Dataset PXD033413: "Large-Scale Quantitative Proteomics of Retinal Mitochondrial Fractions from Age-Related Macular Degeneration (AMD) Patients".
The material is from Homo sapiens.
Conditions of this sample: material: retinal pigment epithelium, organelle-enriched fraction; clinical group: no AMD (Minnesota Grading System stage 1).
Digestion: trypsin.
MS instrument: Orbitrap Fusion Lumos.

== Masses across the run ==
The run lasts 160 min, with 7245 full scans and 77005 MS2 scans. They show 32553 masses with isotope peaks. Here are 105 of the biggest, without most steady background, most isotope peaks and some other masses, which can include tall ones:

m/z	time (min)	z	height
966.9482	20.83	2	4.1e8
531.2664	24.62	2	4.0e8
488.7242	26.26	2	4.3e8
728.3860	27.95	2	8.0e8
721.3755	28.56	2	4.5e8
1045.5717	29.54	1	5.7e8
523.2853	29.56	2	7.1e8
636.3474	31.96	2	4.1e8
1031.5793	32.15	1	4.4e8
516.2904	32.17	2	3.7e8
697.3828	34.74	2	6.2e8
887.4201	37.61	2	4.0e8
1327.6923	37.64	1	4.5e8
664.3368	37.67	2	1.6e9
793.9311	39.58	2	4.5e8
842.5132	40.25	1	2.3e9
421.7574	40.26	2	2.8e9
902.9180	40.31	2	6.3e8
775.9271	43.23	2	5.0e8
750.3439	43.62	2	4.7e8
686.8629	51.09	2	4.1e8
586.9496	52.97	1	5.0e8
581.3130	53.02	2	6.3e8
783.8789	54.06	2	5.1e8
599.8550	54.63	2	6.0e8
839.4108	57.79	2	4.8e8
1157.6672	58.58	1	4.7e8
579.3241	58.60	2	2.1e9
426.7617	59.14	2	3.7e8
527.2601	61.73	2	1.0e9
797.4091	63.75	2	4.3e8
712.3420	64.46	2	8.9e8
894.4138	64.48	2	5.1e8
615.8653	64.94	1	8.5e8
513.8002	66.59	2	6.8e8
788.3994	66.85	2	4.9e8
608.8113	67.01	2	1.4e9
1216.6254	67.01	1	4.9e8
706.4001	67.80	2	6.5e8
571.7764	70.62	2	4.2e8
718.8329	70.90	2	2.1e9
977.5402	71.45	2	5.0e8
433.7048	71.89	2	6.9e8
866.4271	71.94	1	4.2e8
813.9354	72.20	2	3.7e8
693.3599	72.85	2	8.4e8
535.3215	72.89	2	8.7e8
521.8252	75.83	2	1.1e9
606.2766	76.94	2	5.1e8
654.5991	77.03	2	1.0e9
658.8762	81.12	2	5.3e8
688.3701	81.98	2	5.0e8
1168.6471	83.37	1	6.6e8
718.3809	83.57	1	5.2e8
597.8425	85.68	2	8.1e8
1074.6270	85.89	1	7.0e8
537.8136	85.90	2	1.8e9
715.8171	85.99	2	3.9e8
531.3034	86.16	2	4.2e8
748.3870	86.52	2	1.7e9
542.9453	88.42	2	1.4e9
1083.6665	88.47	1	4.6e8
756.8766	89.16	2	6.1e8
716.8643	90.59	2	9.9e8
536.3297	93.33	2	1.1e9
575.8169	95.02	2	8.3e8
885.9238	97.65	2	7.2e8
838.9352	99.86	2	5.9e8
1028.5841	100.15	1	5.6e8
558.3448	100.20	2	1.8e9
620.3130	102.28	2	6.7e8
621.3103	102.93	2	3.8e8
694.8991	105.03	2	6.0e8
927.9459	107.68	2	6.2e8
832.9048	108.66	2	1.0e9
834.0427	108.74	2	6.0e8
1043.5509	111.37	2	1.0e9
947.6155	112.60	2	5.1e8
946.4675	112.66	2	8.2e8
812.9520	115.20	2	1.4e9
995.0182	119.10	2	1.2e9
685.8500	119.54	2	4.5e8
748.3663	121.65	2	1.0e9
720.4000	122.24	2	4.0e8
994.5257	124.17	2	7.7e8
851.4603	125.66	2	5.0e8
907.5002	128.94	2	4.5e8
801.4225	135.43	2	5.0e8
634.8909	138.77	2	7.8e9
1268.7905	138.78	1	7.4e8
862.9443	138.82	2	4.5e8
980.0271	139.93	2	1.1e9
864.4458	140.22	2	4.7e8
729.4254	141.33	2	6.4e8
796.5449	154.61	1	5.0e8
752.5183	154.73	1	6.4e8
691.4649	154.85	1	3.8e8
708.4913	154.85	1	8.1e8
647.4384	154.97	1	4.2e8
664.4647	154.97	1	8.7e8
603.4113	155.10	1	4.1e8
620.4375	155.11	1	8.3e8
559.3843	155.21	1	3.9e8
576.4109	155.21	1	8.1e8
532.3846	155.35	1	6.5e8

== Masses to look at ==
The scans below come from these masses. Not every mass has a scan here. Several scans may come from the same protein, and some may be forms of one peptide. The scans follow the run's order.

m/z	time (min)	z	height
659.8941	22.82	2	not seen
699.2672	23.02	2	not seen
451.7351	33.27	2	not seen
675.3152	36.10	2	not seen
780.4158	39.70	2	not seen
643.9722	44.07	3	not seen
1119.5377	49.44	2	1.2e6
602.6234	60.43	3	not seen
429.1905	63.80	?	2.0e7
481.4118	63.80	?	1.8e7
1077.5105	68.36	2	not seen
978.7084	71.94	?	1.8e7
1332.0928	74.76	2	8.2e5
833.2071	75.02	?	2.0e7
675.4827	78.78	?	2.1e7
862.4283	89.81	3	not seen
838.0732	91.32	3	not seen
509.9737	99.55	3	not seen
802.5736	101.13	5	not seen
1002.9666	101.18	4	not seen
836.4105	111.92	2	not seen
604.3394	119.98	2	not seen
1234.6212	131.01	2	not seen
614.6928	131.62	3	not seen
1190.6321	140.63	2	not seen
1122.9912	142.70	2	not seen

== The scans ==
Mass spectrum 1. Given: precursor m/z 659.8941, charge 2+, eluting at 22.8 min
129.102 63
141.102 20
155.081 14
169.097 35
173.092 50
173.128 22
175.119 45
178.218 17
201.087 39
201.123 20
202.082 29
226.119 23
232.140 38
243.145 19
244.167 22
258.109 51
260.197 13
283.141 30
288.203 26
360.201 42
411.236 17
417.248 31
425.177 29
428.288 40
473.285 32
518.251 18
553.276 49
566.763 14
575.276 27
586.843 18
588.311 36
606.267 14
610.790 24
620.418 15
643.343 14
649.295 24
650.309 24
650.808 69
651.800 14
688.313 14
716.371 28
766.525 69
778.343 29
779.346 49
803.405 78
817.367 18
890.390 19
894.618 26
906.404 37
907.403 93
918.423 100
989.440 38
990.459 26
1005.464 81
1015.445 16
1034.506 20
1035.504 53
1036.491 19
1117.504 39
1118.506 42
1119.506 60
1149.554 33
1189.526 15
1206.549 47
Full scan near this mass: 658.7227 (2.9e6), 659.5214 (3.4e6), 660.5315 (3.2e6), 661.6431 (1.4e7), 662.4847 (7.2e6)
Best match: GETHKPLKPALK - fairly high, 90%
Source protein: Chloride channel protein 2 (CLCN2, P51788)
Matched peaks: [(129.102, "y1-H2O"), (260.197, "y2"), (425.177, "b4"), (428.288, "y4"), (553.276, "b5"), (586.843, "b11^2"), (766.525, "y7"), (894.618, "y8")]

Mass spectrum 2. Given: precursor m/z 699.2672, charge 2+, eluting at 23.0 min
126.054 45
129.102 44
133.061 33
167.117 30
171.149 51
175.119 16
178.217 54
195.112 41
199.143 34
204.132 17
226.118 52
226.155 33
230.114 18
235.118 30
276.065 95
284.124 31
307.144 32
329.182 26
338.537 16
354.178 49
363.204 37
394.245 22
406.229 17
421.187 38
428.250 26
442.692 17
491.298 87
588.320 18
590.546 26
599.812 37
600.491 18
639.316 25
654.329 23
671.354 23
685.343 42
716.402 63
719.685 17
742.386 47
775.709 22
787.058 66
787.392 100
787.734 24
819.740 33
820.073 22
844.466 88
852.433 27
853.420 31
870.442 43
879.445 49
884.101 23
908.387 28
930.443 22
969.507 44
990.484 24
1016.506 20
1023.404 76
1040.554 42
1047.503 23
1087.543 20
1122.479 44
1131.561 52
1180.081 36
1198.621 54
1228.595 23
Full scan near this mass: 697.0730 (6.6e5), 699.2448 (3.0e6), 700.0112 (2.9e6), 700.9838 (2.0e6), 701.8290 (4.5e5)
Best match: DC(cam)VDGSDEVNC(cam)K - fairly high, 90%
Source protein: Very low-density lipoprotein receptor (VLDLR, P98155)
Matched peaks: [(129.102, "y1-H2O"), (276.065, "b2"), (307.144, "y2"), (421.187, "y3"), (908.387, "y8"), (1023.404, "y9"), (1122.479, "y10")]

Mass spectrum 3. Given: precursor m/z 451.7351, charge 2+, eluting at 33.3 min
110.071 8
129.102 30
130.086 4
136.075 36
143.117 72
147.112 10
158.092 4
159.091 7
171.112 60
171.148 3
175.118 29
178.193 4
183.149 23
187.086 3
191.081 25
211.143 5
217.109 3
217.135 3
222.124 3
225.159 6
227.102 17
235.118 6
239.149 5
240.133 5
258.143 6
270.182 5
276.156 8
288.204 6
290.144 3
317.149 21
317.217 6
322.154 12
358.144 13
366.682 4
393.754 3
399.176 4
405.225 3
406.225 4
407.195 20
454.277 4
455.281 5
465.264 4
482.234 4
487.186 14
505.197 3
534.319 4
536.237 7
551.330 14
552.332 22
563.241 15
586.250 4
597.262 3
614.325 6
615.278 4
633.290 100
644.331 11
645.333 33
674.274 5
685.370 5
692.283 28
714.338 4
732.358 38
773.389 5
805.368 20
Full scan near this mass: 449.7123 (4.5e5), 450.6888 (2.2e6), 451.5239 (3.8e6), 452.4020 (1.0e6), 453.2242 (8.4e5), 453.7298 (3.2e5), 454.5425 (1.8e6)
Best match: AVVPEMEK - high, 99%
Source protein: Dehydrogenase/reductase SDR family member 4 (DHRS4, Q9BTZ2) (or a close relative)
Matched peaks: [(129.102, "y1-H2O"), (130.086, "y1-NH3"), (143.117, "a2"), (147.112, "y1"), (171.112, "b2"), (227.102, "internal-PE"), (258.143, "y2-H2O"), (270.182, "b3"), (276.156, "y2"), (317.149, "y5^2"), (358.144, "internal-PEM"), (366.682, "y6^2"), (407.195, "y3"), (487.186, "internal-PEME"), (536.237, "y4"), (615.278, "y5-H2O"), (633.290, "y5"), (732.358, "y6")]

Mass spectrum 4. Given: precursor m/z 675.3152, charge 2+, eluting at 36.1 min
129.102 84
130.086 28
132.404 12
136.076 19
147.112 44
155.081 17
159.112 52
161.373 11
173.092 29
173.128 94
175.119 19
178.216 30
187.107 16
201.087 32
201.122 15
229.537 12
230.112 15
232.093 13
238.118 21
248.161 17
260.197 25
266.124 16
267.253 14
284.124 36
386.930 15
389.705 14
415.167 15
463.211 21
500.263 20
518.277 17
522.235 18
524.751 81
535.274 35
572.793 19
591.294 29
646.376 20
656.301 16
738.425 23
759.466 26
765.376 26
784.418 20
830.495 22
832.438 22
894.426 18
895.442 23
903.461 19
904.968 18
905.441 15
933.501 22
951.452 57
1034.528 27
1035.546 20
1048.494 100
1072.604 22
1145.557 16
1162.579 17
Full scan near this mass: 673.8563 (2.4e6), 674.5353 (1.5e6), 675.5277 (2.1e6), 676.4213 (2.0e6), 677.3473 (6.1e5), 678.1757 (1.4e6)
Best match: EATPGEMVSAETK - high, 99%
Source protein: Centrosomal protein of 170 kDa protein B (CEP170B, Q9Y4F5)
Matched peaks: [(129.102, "y1-H2O"), (130.086, "y1-NH3"), (147.112, "y1"), (173.092, "a2"), (201.087, "b2"), (248.161, "y2"), (284.124, "b3-H2O"), (415.167, "internal-PGEM"), (524.751, "y10^2"), (535.274, "y5"), (765.376, "y7"), (894.426, "y8"), (951.452, "y9"), (1048.494, "y10")]

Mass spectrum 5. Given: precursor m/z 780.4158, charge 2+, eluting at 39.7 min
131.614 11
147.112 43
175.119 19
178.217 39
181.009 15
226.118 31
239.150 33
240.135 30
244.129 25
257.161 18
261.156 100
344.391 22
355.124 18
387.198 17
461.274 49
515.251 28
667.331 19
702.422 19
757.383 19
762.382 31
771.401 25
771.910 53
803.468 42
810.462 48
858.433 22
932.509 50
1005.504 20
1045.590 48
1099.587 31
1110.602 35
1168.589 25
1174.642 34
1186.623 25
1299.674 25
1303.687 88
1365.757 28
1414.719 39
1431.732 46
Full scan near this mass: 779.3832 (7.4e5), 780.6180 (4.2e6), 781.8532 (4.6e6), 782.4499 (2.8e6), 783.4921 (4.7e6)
Best match: KQEELETLQSINK - high, 99%
Source protein: Calcium-binding and coiled-coil domain-containing protein 2 (CALCOCO2, Q13137)
Matched peaks: [(147.112, "y1"), (239.150, "b2-H2O"), (240.135, "b2-NH3"), (244.129, "y2-NH3"), (257.161, "b2"), (261.156, "y2"), (461.274, "y4"), (515.251, "b4"), (702.422, "y6"), (757.383, "b6"), (771.401, "p-H2O^2"), (771.910, "p-NH3^2"), (803.468, "y7"), (858.433, "b7"), (932.509, "y8"), (1045.590, "y9"), (1168.589, "b10-H2O"), (1174.642, "y10"), (1299.674, "b11"), (1303.687, "y11"), (1414.719, "y12-NH3"), (1431.732, "y12")]

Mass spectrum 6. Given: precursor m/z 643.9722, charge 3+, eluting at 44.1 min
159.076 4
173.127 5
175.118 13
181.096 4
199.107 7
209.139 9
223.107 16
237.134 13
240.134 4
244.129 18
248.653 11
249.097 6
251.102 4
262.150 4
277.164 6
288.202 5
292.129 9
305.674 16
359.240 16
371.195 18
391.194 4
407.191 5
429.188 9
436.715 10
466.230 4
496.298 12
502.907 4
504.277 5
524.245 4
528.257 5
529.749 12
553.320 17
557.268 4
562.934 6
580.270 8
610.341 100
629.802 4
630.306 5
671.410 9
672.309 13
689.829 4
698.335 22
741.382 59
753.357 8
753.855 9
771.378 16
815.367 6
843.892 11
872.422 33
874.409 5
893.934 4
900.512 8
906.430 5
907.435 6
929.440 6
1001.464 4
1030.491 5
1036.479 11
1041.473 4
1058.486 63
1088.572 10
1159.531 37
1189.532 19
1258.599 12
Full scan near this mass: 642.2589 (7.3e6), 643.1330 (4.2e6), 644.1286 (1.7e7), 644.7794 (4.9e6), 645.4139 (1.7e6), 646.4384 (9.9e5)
Best match: SGVYQHVTGEMMGGHAIR - high, 99%
Source protein: Cathepsin B (CTSB, P07858)
Matched peaks: [(159.076, "internal-TG"), (175.118, "y1"), (209.139, "internal-HV-CO"), (237.134, "internal-HV"), (244.129, "b3"), (248.653, "y4^2"), (277.164, "y5^2"), (288.202, "y2"), (292.129, "internal-YQ"), (305.674, "y6^2"), (359.240, "y3"), (371.195, "y7^2"), (391.194, "internal-VYQ"), (407.191, "b4"), (429.188, "internal-YQH"), (436.715, "b8^2"), (496.298, "y4"), (528.257, "internal-VYQH"), (529.749, "b10^2"), (553.320, "y5"), (562.934, "y15^3"), (580.270, "y11^2"), (610.341, "y6"), (629.802, "y12^2"), (630.306, "y12^2+i"), (672.309, "b6"), (698.335, "y13^2"), (741.382, "y7"), (753.855, "y14-NH3^2"), (771.378, "b7"), (843.892, "y15^2"), (872.422, "b8"), (929.440, "b9"), (1001.464, "y9"), (1030.491, "a10"), (1058.486, "b10"), (1159.531, "y11"), (1189.532, "b11"), (1258.599, "y12")]

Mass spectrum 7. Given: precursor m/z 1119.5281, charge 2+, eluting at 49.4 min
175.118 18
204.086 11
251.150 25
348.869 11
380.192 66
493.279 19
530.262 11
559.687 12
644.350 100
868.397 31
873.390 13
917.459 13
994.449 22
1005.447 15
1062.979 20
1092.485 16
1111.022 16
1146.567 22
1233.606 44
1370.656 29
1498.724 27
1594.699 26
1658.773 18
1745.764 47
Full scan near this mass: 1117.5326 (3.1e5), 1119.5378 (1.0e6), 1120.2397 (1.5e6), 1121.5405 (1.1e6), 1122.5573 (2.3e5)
Best match: IHEISC(cam)GAHSTQC(cam)IPVSWR - high, 99%
Source protein: Very low-density lipoprotein receptor (VLDLR, P98155)
Matched peaks: [(175.118, "y1"), (251.150, "b2"), (380.192, "b3"), (493.279, "b4"), (530.262, "y4-NH3"), (644.350, "y5"), (868.397, "b8"), (873.390, "y15^2"), (917.459, "y7"), (994.449, "y17^2"), (1005.447, "b9"), (1062.979, "y18^2"), (1092.485, "b10"), (1111.022, "p-NH3^2"), (1146.567, "y9"), (1233.606, "y10"), (1370.656, "y11"), (1498.724, "y13"), (1594.699, "b14"), (1658.773, "y14"), (1745.764, "y15")]

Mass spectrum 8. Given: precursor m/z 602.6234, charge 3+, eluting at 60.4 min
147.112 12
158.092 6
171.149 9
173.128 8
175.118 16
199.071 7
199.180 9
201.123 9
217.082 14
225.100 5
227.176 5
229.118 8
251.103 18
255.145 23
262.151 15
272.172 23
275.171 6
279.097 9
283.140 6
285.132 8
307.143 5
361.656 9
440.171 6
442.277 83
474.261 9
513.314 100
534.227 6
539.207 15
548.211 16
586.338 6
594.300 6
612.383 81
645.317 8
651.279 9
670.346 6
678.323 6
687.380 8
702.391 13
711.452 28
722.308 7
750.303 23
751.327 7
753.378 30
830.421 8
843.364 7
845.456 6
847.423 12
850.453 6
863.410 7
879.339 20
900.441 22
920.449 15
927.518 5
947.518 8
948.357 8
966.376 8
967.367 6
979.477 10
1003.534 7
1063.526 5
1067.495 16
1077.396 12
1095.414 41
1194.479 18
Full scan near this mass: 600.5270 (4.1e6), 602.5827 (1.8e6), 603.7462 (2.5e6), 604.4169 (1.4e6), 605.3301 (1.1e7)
Best match: GQD(-h2o)HC(cam)GIESEVVAGIPR - low, 50%; else GQDHC(cam)GIE(-h2o)SEVVAGIPR - very low, 10%
These differ only in where the modification sits.
Source protein: Cathepsin B (CTSB, P07858), if the peptide is right
Matched peaks (top candidate): [(158.092, "a2"), (175.118, "y1"), (199.071, "internal-ES-H2O"), (201.123, "internal-EV-CO"), (217.082, "internal-ES"), (229.118, "internal-EV"), (255.145, "y2-NH3"), (272.172, "y2"), (440.171, "b8^2"), (442.277, "y4"), (513.314, "y5"), (539.207, "b10-H2O^2"), (548.211, "b10^2"), (612.383, "y6"), (711.452, "y7"), (722.308, "a7"), (750.303, "b7"), (753.378, "y14-H2O^2"), (879.339, "b8"), (927.518, "y9"), (948.357, "b9-H2O"), (966.376, "b9"), (1077.396, "b10-H2O"), (1095.414, "b10"), (1194.479, "b11")]

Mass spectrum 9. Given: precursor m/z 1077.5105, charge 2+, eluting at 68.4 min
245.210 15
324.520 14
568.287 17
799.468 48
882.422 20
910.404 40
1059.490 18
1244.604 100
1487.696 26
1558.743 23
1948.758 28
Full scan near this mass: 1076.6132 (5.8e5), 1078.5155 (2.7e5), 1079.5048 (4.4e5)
Best match: GGSGLSHAGWPGSTPSVSDLER - low, 60%
Source protein: TANK-binding kinase 1-binding protein 1 (TBKBP1, A7MCY6), if the peptide is right
Matched peaks: [(882.422, "a10"), (910.404, "b10"), (1244.604, "y12"), (1487.696, "y14"), (1558.743, "y15")]

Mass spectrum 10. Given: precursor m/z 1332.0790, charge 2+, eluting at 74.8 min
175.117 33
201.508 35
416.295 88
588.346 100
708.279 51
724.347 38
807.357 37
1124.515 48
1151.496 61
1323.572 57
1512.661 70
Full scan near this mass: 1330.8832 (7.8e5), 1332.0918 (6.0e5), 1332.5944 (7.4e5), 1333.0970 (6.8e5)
Best match: KGDEYDVC(cam)AIC(cam)LDEYEDGDKLR - fairly high, 90%
Source protein: E3 ubiquitin-protein ligase RNF13 (RNF13, O43567)
Matched peaks: [(175.117, "y1"), (416.295, "y3"), (588.346, "y5"), (708.279, "b6"), (807.357, "b7"), (1124.515, "y9"), (1151.496, "b10"), (1323.572, "p-NH3^2"), (1512.661, "y12")]

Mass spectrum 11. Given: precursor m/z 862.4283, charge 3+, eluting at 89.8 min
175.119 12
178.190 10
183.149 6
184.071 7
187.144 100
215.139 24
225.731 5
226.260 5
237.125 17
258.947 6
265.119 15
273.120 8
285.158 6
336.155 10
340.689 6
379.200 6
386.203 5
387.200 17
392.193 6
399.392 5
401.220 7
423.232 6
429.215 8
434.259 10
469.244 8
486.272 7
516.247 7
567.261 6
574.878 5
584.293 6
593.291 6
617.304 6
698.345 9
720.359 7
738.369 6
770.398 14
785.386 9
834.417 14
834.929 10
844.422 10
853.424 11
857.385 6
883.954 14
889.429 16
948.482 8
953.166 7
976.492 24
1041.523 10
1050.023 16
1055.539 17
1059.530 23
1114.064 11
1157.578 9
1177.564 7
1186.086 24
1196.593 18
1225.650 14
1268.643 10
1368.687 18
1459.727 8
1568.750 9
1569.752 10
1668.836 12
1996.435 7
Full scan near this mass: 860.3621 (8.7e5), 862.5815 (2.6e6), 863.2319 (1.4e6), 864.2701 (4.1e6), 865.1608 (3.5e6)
Best match: TLGSGAFGQVVEATAHGLSHSQATMK - high, 99%
Source protein: Platelet-derived growth factor receptor beta (PDGFRB, P09619)
Matched peaks: [(187.144, "a2"), (215.139, "b2"), (273.120, "internal-GSGA"), (285.158, "internal-GQV"), (379.200, "y3"), (469.244, "b6-H2O"), (720.359, "y14^2"), (834.417, "y16^2"), (883.954, "y17^2"), (889.429, "y8"), (976.492, "y19^2"), (1041.523, "y10-H2O"), (1050.023, "y20^2"), (1059.530, "y10"), (1114.064, "y22^2"), (1157.578, "y23^2"), (1177.564, "y24-NH3^2"), (1186.086, "y24^2"), (1196.593, "y11"), (1368.687, "y13"), (1568.750, "y15"), (1569.752, "y15+i")]

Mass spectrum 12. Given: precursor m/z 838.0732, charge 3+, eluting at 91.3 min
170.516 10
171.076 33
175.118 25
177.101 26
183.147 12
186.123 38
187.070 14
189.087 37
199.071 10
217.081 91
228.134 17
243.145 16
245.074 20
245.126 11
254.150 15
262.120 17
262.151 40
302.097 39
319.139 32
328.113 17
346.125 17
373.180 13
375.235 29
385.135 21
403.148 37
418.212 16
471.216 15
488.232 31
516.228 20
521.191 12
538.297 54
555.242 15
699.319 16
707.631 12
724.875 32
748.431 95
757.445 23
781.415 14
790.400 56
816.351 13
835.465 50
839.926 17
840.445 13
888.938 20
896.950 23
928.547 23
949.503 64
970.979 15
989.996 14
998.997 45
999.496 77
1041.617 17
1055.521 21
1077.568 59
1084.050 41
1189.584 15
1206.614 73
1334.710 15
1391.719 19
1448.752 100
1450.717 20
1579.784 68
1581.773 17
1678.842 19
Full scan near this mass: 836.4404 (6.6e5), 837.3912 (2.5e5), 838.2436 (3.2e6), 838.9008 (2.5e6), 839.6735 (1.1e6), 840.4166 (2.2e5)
Best match: TDEGLGFNVMGGKEQNSPIYISR - high, 99%
Source protein: Protein lin-7 homolog A (LIN7A, O14910)
Matched peaks: [(175.118, "y1"), (186.123, "internal-GK"), (187.070, "internal-EG"), (189.087, "a2"), (199.071, "b2-H2O"), (217.081, "b2"), (228.134, "internal-GLG"), (243.145, "internal-GGK"), (245.074, "internal-DE"), (245.126, "y2-NH3"), (262.120, "internal-FN"), (262.151, "y2"), (302.097, "internal-DEG"), (319.139, "internal-GFN"), (328.113, "b3-H2O"), (346.125, "b3"), (375.235, "y3"), (385.135, "b4-H2O"), (403.148, "b4"), (488.232, "a5"), (516.228, "b5"), (538.297, "y4"), (555.242, "b6-H2O"), (724.875, "y13^2"), (748.431, "y6"), (790.400, "y14^2"), (816.351, "b8-H2O"), (835.465, "y7"), (839.926, "y15^2"), (896.950, "y16^2"), (949.503, "y8"), (989.996, "y18-H2O^2"), (998.997, "y18^2"), (999.496, "y18^2+i"), (1077.568, "y9"), (1084.050, "y20^2"), (1189.584, "y10-NH3"), (1206.614, "y10"), (1334.710, "y11"), (1391.719, "y12"), (1448.752, "y13"), (1579.784, "y14"), (1678.842, "y15")]

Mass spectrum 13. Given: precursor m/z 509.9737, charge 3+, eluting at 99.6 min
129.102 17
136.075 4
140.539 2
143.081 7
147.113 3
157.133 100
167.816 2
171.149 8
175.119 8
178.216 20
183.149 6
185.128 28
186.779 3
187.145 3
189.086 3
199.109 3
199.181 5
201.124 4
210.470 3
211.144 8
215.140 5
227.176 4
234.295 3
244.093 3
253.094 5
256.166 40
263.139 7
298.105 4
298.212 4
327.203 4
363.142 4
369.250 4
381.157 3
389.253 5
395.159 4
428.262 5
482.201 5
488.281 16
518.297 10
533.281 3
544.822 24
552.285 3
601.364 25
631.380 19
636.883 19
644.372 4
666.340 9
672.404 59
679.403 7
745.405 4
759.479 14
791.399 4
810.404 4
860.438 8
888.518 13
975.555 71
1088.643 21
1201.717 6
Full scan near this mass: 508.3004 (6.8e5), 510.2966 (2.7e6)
Best match: AIAALISEKLETLR - high, 99%
Source protein: DnaJ homolog subfamily C member 10 (DNAJC10, Q8IXB1)
Matched peaks: [(143.081, "internal-AA"), (157.133, "a2"), (175.119, "y1"), (185.128, "b2"), (187.145, "internal-TL-CO"), (199.181, "internal-LI-CO"), (201.124, "internal-IS"), (215.140, "internal-TL"), (227.176, "internal-LI"), (256.166, "b3"), (298.212, "internal-ALI"), (327.203, "b4"), (369.250, "internal-IAAL"), (389.253, "y3"), (488.281, "y8^2"), (518.297, "y4"), (544.822, "y9^2"), (601.364, "y10^2"), (631.380, "y5"), (636.883, "y11^2"), (672.404, "y12^2"), (759.479, "y6"), (888.518, "y7"), (975.555, "y8"), (1088.643, "y9"), (1201.717, "y10")]

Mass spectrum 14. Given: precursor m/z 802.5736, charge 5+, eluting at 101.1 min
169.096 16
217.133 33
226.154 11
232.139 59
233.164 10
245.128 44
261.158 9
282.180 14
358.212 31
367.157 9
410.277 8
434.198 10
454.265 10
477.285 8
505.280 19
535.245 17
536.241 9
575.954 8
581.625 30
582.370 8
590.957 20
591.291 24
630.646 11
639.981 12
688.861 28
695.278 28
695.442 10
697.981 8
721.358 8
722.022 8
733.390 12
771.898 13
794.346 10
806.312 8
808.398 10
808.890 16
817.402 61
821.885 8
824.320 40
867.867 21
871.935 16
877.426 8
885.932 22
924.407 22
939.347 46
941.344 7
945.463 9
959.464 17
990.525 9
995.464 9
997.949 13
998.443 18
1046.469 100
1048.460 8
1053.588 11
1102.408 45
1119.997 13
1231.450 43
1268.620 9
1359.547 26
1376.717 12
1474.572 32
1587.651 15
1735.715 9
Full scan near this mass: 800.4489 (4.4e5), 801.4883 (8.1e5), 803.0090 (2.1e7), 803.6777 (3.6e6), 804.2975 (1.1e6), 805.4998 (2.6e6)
Best match: KPALTAIEGTAHGEPC(cam)HFPFLFLDKEYDEC(cam)TSDGR - high, 99%
Source protein: Protein sel-1 homolog 1 (SEL1L, Q9UBV2)
Matched peaks: [(169.096, "internal-PA"), (217.133, "internal-FP-CO"), (226.154, "b2"), (232.139, "y2"), (233.164, "internal-FL-CO"), (245.128, "internal-FP"), (261.158, "internal-FL"), (282.180, "internal-PAL"), (358.212, "internal-PFL"), (410.277, "b4"), (434.198, "y4"), (454.265, "internal-PALTA"), (505.280, "internal-FPFL"), (535.245, "y5"), (590.957, "b17^3"), (591.291, "b17^3+i"), (639.981, "b18^3"), (688.861, "b14^2"), (695.278, "y6"), (695.442, "b7"), (697.981, "y17^3"), (721.358, "b20^3"), (733.390, "internal-PFLFLD"), (806.312, "y7-H2O"), (808.398, "b16-H2O^2"), (808.890, "b16-NH3^2"), (817.402, "b16^2"), (824.320, "y7"), (867.867, "y14^2"), (877.426, "b17-NH3^2"), (885.932, "b17^2"), (924.407, "y15^2"), (939.347, "y8"), (959.464, "b18^2"), (997.949, "y16^2"), (998.443, "y16^2+i"), (1046.469, "y17^2"), (1053.588, "b11"), (1102.408, "y9"), (1119.997, "y18^2"), (1231.450, "y10"), (1359.547, "y11"), (1376.717, "b14"), (1474.572, "y12"), (1587.651, "y13")]

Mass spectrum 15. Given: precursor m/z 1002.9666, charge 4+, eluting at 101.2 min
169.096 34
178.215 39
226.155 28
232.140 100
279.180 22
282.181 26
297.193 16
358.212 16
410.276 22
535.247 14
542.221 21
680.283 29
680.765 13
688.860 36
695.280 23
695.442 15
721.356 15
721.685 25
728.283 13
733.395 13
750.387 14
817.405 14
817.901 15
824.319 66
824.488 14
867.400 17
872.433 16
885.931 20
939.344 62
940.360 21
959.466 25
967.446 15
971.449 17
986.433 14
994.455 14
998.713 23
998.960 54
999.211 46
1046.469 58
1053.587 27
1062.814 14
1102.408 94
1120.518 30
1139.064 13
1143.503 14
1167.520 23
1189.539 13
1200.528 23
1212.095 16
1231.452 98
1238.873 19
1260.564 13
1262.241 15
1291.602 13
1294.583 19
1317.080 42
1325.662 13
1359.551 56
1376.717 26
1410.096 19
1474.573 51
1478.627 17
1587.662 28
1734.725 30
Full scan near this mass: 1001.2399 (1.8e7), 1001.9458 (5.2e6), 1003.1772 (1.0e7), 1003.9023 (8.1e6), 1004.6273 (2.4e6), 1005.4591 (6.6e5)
The same neutral mass as scan 14, in a different charge state and at about the same time. Recurring here: that scan's y7, y8, y9, y10, y11, y12, y13 and y17^2.
Best match: KPALTAIEGTAHGEPC(cam)HFPFLFLDKEYDEC(cam)TSDGR - high, 98%
Source protein: Protein sel-1 homolog 1 (SEL1L, Q9UBV2)
Matched peaks: [(169.096, "internal-PA"), (226.155, "b2"), (232.140, "y2"), (279.180, "b3-H2O"), (282.181, "internal-PAL"), (297.193, "b3"), (358.212, "internal-PFL"), (410.276, "b4"), (535.247, "y5"), (542.221, "internal-PC(cam)HF"), (680.283, "y11^2"), (688.860, "b14^2"), (695.280, "y6"), (695.442, "b7"), (721.356, "b20^3"), (721.685, "b20^3+i"), (733.395, "internal-PFLFLD"), (817.405, "b16^2"), (817.901, "b16^2+i"), (824.319, "y7"), (824.488, "b8"), (885.931, "b17^2"), (939.344, "y8"), (959.466, "b18^2"), (998.713, "p-NH3^4"), (998.960, "p-NH3^4+i"), (999.211, "p-NH3^4+2i"), (1046.469, "y17^2"), (1053.587, "b11"), (1102.408, "y9"), (1200.528, "y31^3"), (1231.452, "y10"), (1317.080, "y21^2"), (1325.662, "b24^2"), (1359.551, "y11"), (1376.717, "b14"), (1410.096, "y23^2"), (1474.573, "y12"), (1478.627, "y24^2"), (1587.662, "y13"), (1734.725, "y14")]

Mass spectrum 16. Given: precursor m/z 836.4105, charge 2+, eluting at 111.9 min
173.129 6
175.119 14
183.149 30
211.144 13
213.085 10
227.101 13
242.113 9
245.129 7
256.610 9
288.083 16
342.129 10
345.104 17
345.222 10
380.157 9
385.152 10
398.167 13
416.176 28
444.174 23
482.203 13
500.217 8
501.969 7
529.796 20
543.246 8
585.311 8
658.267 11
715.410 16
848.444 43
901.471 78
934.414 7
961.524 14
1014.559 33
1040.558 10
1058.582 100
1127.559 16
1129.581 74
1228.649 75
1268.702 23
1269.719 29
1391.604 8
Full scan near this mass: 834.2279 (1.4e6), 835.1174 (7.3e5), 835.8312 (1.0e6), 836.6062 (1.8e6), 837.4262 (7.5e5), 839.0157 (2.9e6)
Best match: N(deam)GDGVVDIGELQEGLR - fairly high, 95%
Source protein: Mitochondrial adenyl nucleotide antiporter SLC25A24 (SLC25A24, Q6NUK1)
Matched peaks: [(175.119, "y1"), (288.083, "b3"), (345.104, "b4"), (345.222, "y3"), (416.176, "a5"), (444.174, "b5"), (543.246, "b6"), (658.267, "b7"), (715.410, "y6"), (901.471, "y8"), (1014.559, "y9"), (1129.581, "y10"), (1228.649, "y11")]

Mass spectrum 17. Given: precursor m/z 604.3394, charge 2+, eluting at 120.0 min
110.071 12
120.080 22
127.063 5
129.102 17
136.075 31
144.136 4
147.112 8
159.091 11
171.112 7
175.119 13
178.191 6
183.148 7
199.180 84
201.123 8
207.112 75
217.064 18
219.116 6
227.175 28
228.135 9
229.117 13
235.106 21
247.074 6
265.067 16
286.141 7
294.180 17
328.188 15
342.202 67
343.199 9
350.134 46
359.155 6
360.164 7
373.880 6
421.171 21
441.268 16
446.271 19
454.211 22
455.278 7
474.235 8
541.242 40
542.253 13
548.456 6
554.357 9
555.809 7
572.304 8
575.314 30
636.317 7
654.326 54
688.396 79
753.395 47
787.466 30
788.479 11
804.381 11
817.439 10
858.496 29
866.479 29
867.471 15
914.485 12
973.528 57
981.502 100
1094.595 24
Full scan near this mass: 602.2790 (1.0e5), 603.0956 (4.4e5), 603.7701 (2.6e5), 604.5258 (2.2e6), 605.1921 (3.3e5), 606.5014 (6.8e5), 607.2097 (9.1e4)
Best match: ILDLVISC(cam)FK - high, 99%
Source protein: Histidine--tRNA ligase, mitochondrial (HARS2, P49590)
Matched peaks: [(120.080, "imm. F"), (129.102, "y1-H2O"), (147.112, "y1"), (199.180, "a2"), (201.123, "internal-IS"), (227.175, "b2"), (229.117, "internal-LD"), (294.180, "y2"), (328.188, "internal-DLV"), (342.202, "b3"), (441.268, "internal-LDLV"), (454.211, "y3"), (541.242, "y4"), (554.357, "b5"), (636.317, "y5-H2O"), (654.326, "y5"), (753.395, "y6"), (866.479, "y7"), (981.502, "y8"), (1094.595, "y9")]
Likely co-fragmented peptide: SFDAVLEALSR, 2+, precursor 604.32. Ions: y1 175.119, b2 235.106, b3 350.134, b4 421.171, y4 446.271, y5 575.314, y6 688.396, y7 787.466, y9 973.528

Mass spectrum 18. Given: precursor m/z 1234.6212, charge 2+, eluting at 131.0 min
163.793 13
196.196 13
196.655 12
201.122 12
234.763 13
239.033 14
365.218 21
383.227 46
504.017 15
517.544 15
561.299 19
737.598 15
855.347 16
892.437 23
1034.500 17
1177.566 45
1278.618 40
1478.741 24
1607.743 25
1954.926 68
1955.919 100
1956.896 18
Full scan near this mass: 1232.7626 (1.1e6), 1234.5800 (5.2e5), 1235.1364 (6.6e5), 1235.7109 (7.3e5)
Best match: LSISLPSYESLTGLDETTPTSTR - fairly high, 90%
Source protein: Transmembrane protein 51 (TMEM51, Q9NW97)
Matched peaks: [(201.122, "b2"), (383.227, "b4-H2O"), (561.299, "y5"), (892.437, "y8"), (1034.500, "y19^2"), (1177.566, "y11"), (1278.618, "y12"), (1478.741, "y14"), (1954.926, "y18"), (1955.919, "y18+i")]

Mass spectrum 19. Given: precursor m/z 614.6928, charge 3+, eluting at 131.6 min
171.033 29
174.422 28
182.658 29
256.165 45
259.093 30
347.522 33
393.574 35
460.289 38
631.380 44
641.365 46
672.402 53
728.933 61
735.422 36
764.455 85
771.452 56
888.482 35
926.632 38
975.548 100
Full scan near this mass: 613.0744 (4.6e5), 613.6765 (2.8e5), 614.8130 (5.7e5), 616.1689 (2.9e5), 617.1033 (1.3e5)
Relative to scan 13, this peptide measures about 314.16 Da heavier. Shared peaks include that scan's y5, y8 and y12^2. Shifted by that mass: that scan's b4 to 641.365 (b7 here).
Best match: DAKAIAALISEKLETLR - fairly high, 90%
Source protein: DnaJ homolog subfamily C member 10 (DNAJC10, Q8IXB1)
Matched peaks: [(256.165, "internal-AIA"), (631.380, "y5"), (641.365, "b7"), (672.402, "y12^2"), (728.933, "y13^2"), (764.455, "y14^2"), (975.548, "y8")]

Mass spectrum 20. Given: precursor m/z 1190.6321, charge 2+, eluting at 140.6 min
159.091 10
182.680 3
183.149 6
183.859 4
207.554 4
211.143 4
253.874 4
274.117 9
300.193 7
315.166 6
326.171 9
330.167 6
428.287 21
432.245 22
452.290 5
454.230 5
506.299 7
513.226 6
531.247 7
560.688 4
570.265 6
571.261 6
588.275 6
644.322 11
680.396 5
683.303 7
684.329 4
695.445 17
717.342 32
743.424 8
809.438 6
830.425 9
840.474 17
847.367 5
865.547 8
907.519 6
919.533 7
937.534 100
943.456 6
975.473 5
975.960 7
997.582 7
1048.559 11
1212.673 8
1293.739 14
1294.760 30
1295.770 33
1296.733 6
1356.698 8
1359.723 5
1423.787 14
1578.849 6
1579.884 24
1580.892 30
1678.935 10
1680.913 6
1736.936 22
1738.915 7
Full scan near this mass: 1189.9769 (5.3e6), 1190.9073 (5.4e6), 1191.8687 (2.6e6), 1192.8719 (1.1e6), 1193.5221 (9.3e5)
Best match: TDLSNIPGLLAIDQVLPEESQK - fairly high, 90%
Source protein: WD repeat-containing protein 44 (WDR44, Q5JSH3)
Matched peaks: [(330.167, "b3"), (513.226, "b5-H2O"), (531.247, "b5"), (644.322, "b6"), (717.342, "y6"), (830.425, "y7"), (1356.698, "y12"), (1736.936, "y16")]
Likely co-fragmented peptide: IVSWSQVGVEPSIMGIGPIPAIK, 2+, precursor 1189.66. Ions: b3 300.193, y4 428.287, y7 695.445, y9 865.547

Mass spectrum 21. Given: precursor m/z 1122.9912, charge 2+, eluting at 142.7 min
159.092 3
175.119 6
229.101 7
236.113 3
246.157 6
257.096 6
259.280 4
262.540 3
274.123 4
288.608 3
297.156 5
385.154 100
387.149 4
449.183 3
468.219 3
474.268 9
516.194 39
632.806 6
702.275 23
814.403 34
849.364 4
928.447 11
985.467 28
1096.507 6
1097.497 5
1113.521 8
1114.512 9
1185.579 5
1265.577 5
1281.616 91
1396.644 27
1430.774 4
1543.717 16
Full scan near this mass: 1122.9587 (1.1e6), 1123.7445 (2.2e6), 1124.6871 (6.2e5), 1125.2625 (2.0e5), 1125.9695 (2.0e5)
Best match: C(pyrocam)IQMWFDPAQGNPNEEVAR - medium, 75%
Source protein: Folate receptor alpha (FOLR1, P15328), if the peptide is right
Matched peaks: [(159.092, "imm. W"), (175.119, "y1"), (229.101, "a2"), (246.157, "y2"), (257.096, "b2"), (297.156, "internal-PAQ"), (385.154, "b3"), (449.183, "internal-WFD"), (468.219, "internal-PAQGN"), (474.268, "y4"), (516.194, "b4"), (632.806, "y12-NH3^2"), (702.275, "b5"), (814.403, "y7"), (928.447, "y8"), (985.467, "y9"), (1096.507, "y10-NH3"), (1113.521, "y10"), (1281.616, "y12"), (1396.644, "y13"), (1543.717, "y14")]

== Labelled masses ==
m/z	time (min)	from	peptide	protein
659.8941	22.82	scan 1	GETHKPLKPALK	CLCN2
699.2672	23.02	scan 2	DC(cam)VDGSDEVNC(cam)K	VLDLR
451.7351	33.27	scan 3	AVVPEMEK	DHRS4 (or a close relative)
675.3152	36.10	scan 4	EATPGEMVSAETK	CEP170B
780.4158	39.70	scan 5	KQEELETLQSINK	CALCOCO2
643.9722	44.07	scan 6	SGVYQHVTGEMMGGHAIR	CTSB
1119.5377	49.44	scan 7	IHEISC(cam)GAHSTQC(cam)IPVSWR	VLDLR
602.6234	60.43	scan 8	GQD(-h2o)HC(cam)GIESEVVAGIPR (uncertain)	CTSB, if the peptide is right
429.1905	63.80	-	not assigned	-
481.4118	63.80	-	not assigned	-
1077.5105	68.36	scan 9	GGSGLSHAGWPGSTPSVSDLER (uncertain)	TBKBP1, if the peptide is right
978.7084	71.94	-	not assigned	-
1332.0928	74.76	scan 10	KGDEYDVC(cam)AIC(cam)LDEYEDGDKLR	RNF13
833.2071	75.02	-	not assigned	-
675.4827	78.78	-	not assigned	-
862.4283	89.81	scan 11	TLGSGAFGQVVEATAHGLSHSQATMK	PDGFRB
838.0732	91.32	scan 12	TDEGLGFNVMGGKEQNSPIYISR	LIN7A
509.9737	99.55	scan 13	AIAALISEKLETLR	DNAJC10
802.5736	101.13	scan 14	KPALTAIEGTAHGEPC(cam)HFPFLFLDKEYDEC(cam)TSDGR	SEL1L
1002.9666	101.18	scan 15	KPALTAIEGTAHGEPC(cam)HFPFLFLDKEYDEC(cam)TSDGR	SEL1L
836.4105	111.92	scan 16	N(deam)GDGVVDIGELQEGLR	SLC25A24
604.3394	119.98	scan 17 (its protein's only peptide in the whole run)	ILDLVISC(cam)FK	HARS2 (rests on one peptide)
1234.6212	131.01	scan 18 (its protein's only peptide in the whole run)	LSISLPSYESLTGLDETTPTSTR	TMEM51 (rests on one peptide)
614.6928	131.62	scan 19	DAKAIAALISEKLETLR	DNAJC10
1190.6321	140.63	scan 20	TDLSNIPGLLAIDQVLPEESQK	WDR44
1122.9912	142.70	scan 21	C(pyrocam)IQMWFDPAQGNPNEEVAR (uncertain)	FOLR1, if the peptide is right

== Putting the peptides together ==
- Scans 2 and 7: 2 peptides of Very low-density lipoprotein receptor (VLDLR, P98155). These scans cover residues 115-133 and 302-313 of its 873 residues.
- Scans 13 and 19: 2 peptides of DnaJ homolog subfamily C member 10 (DNAJC10, Q8IXB1). These scans cover residues 767-783 of its 793 residues.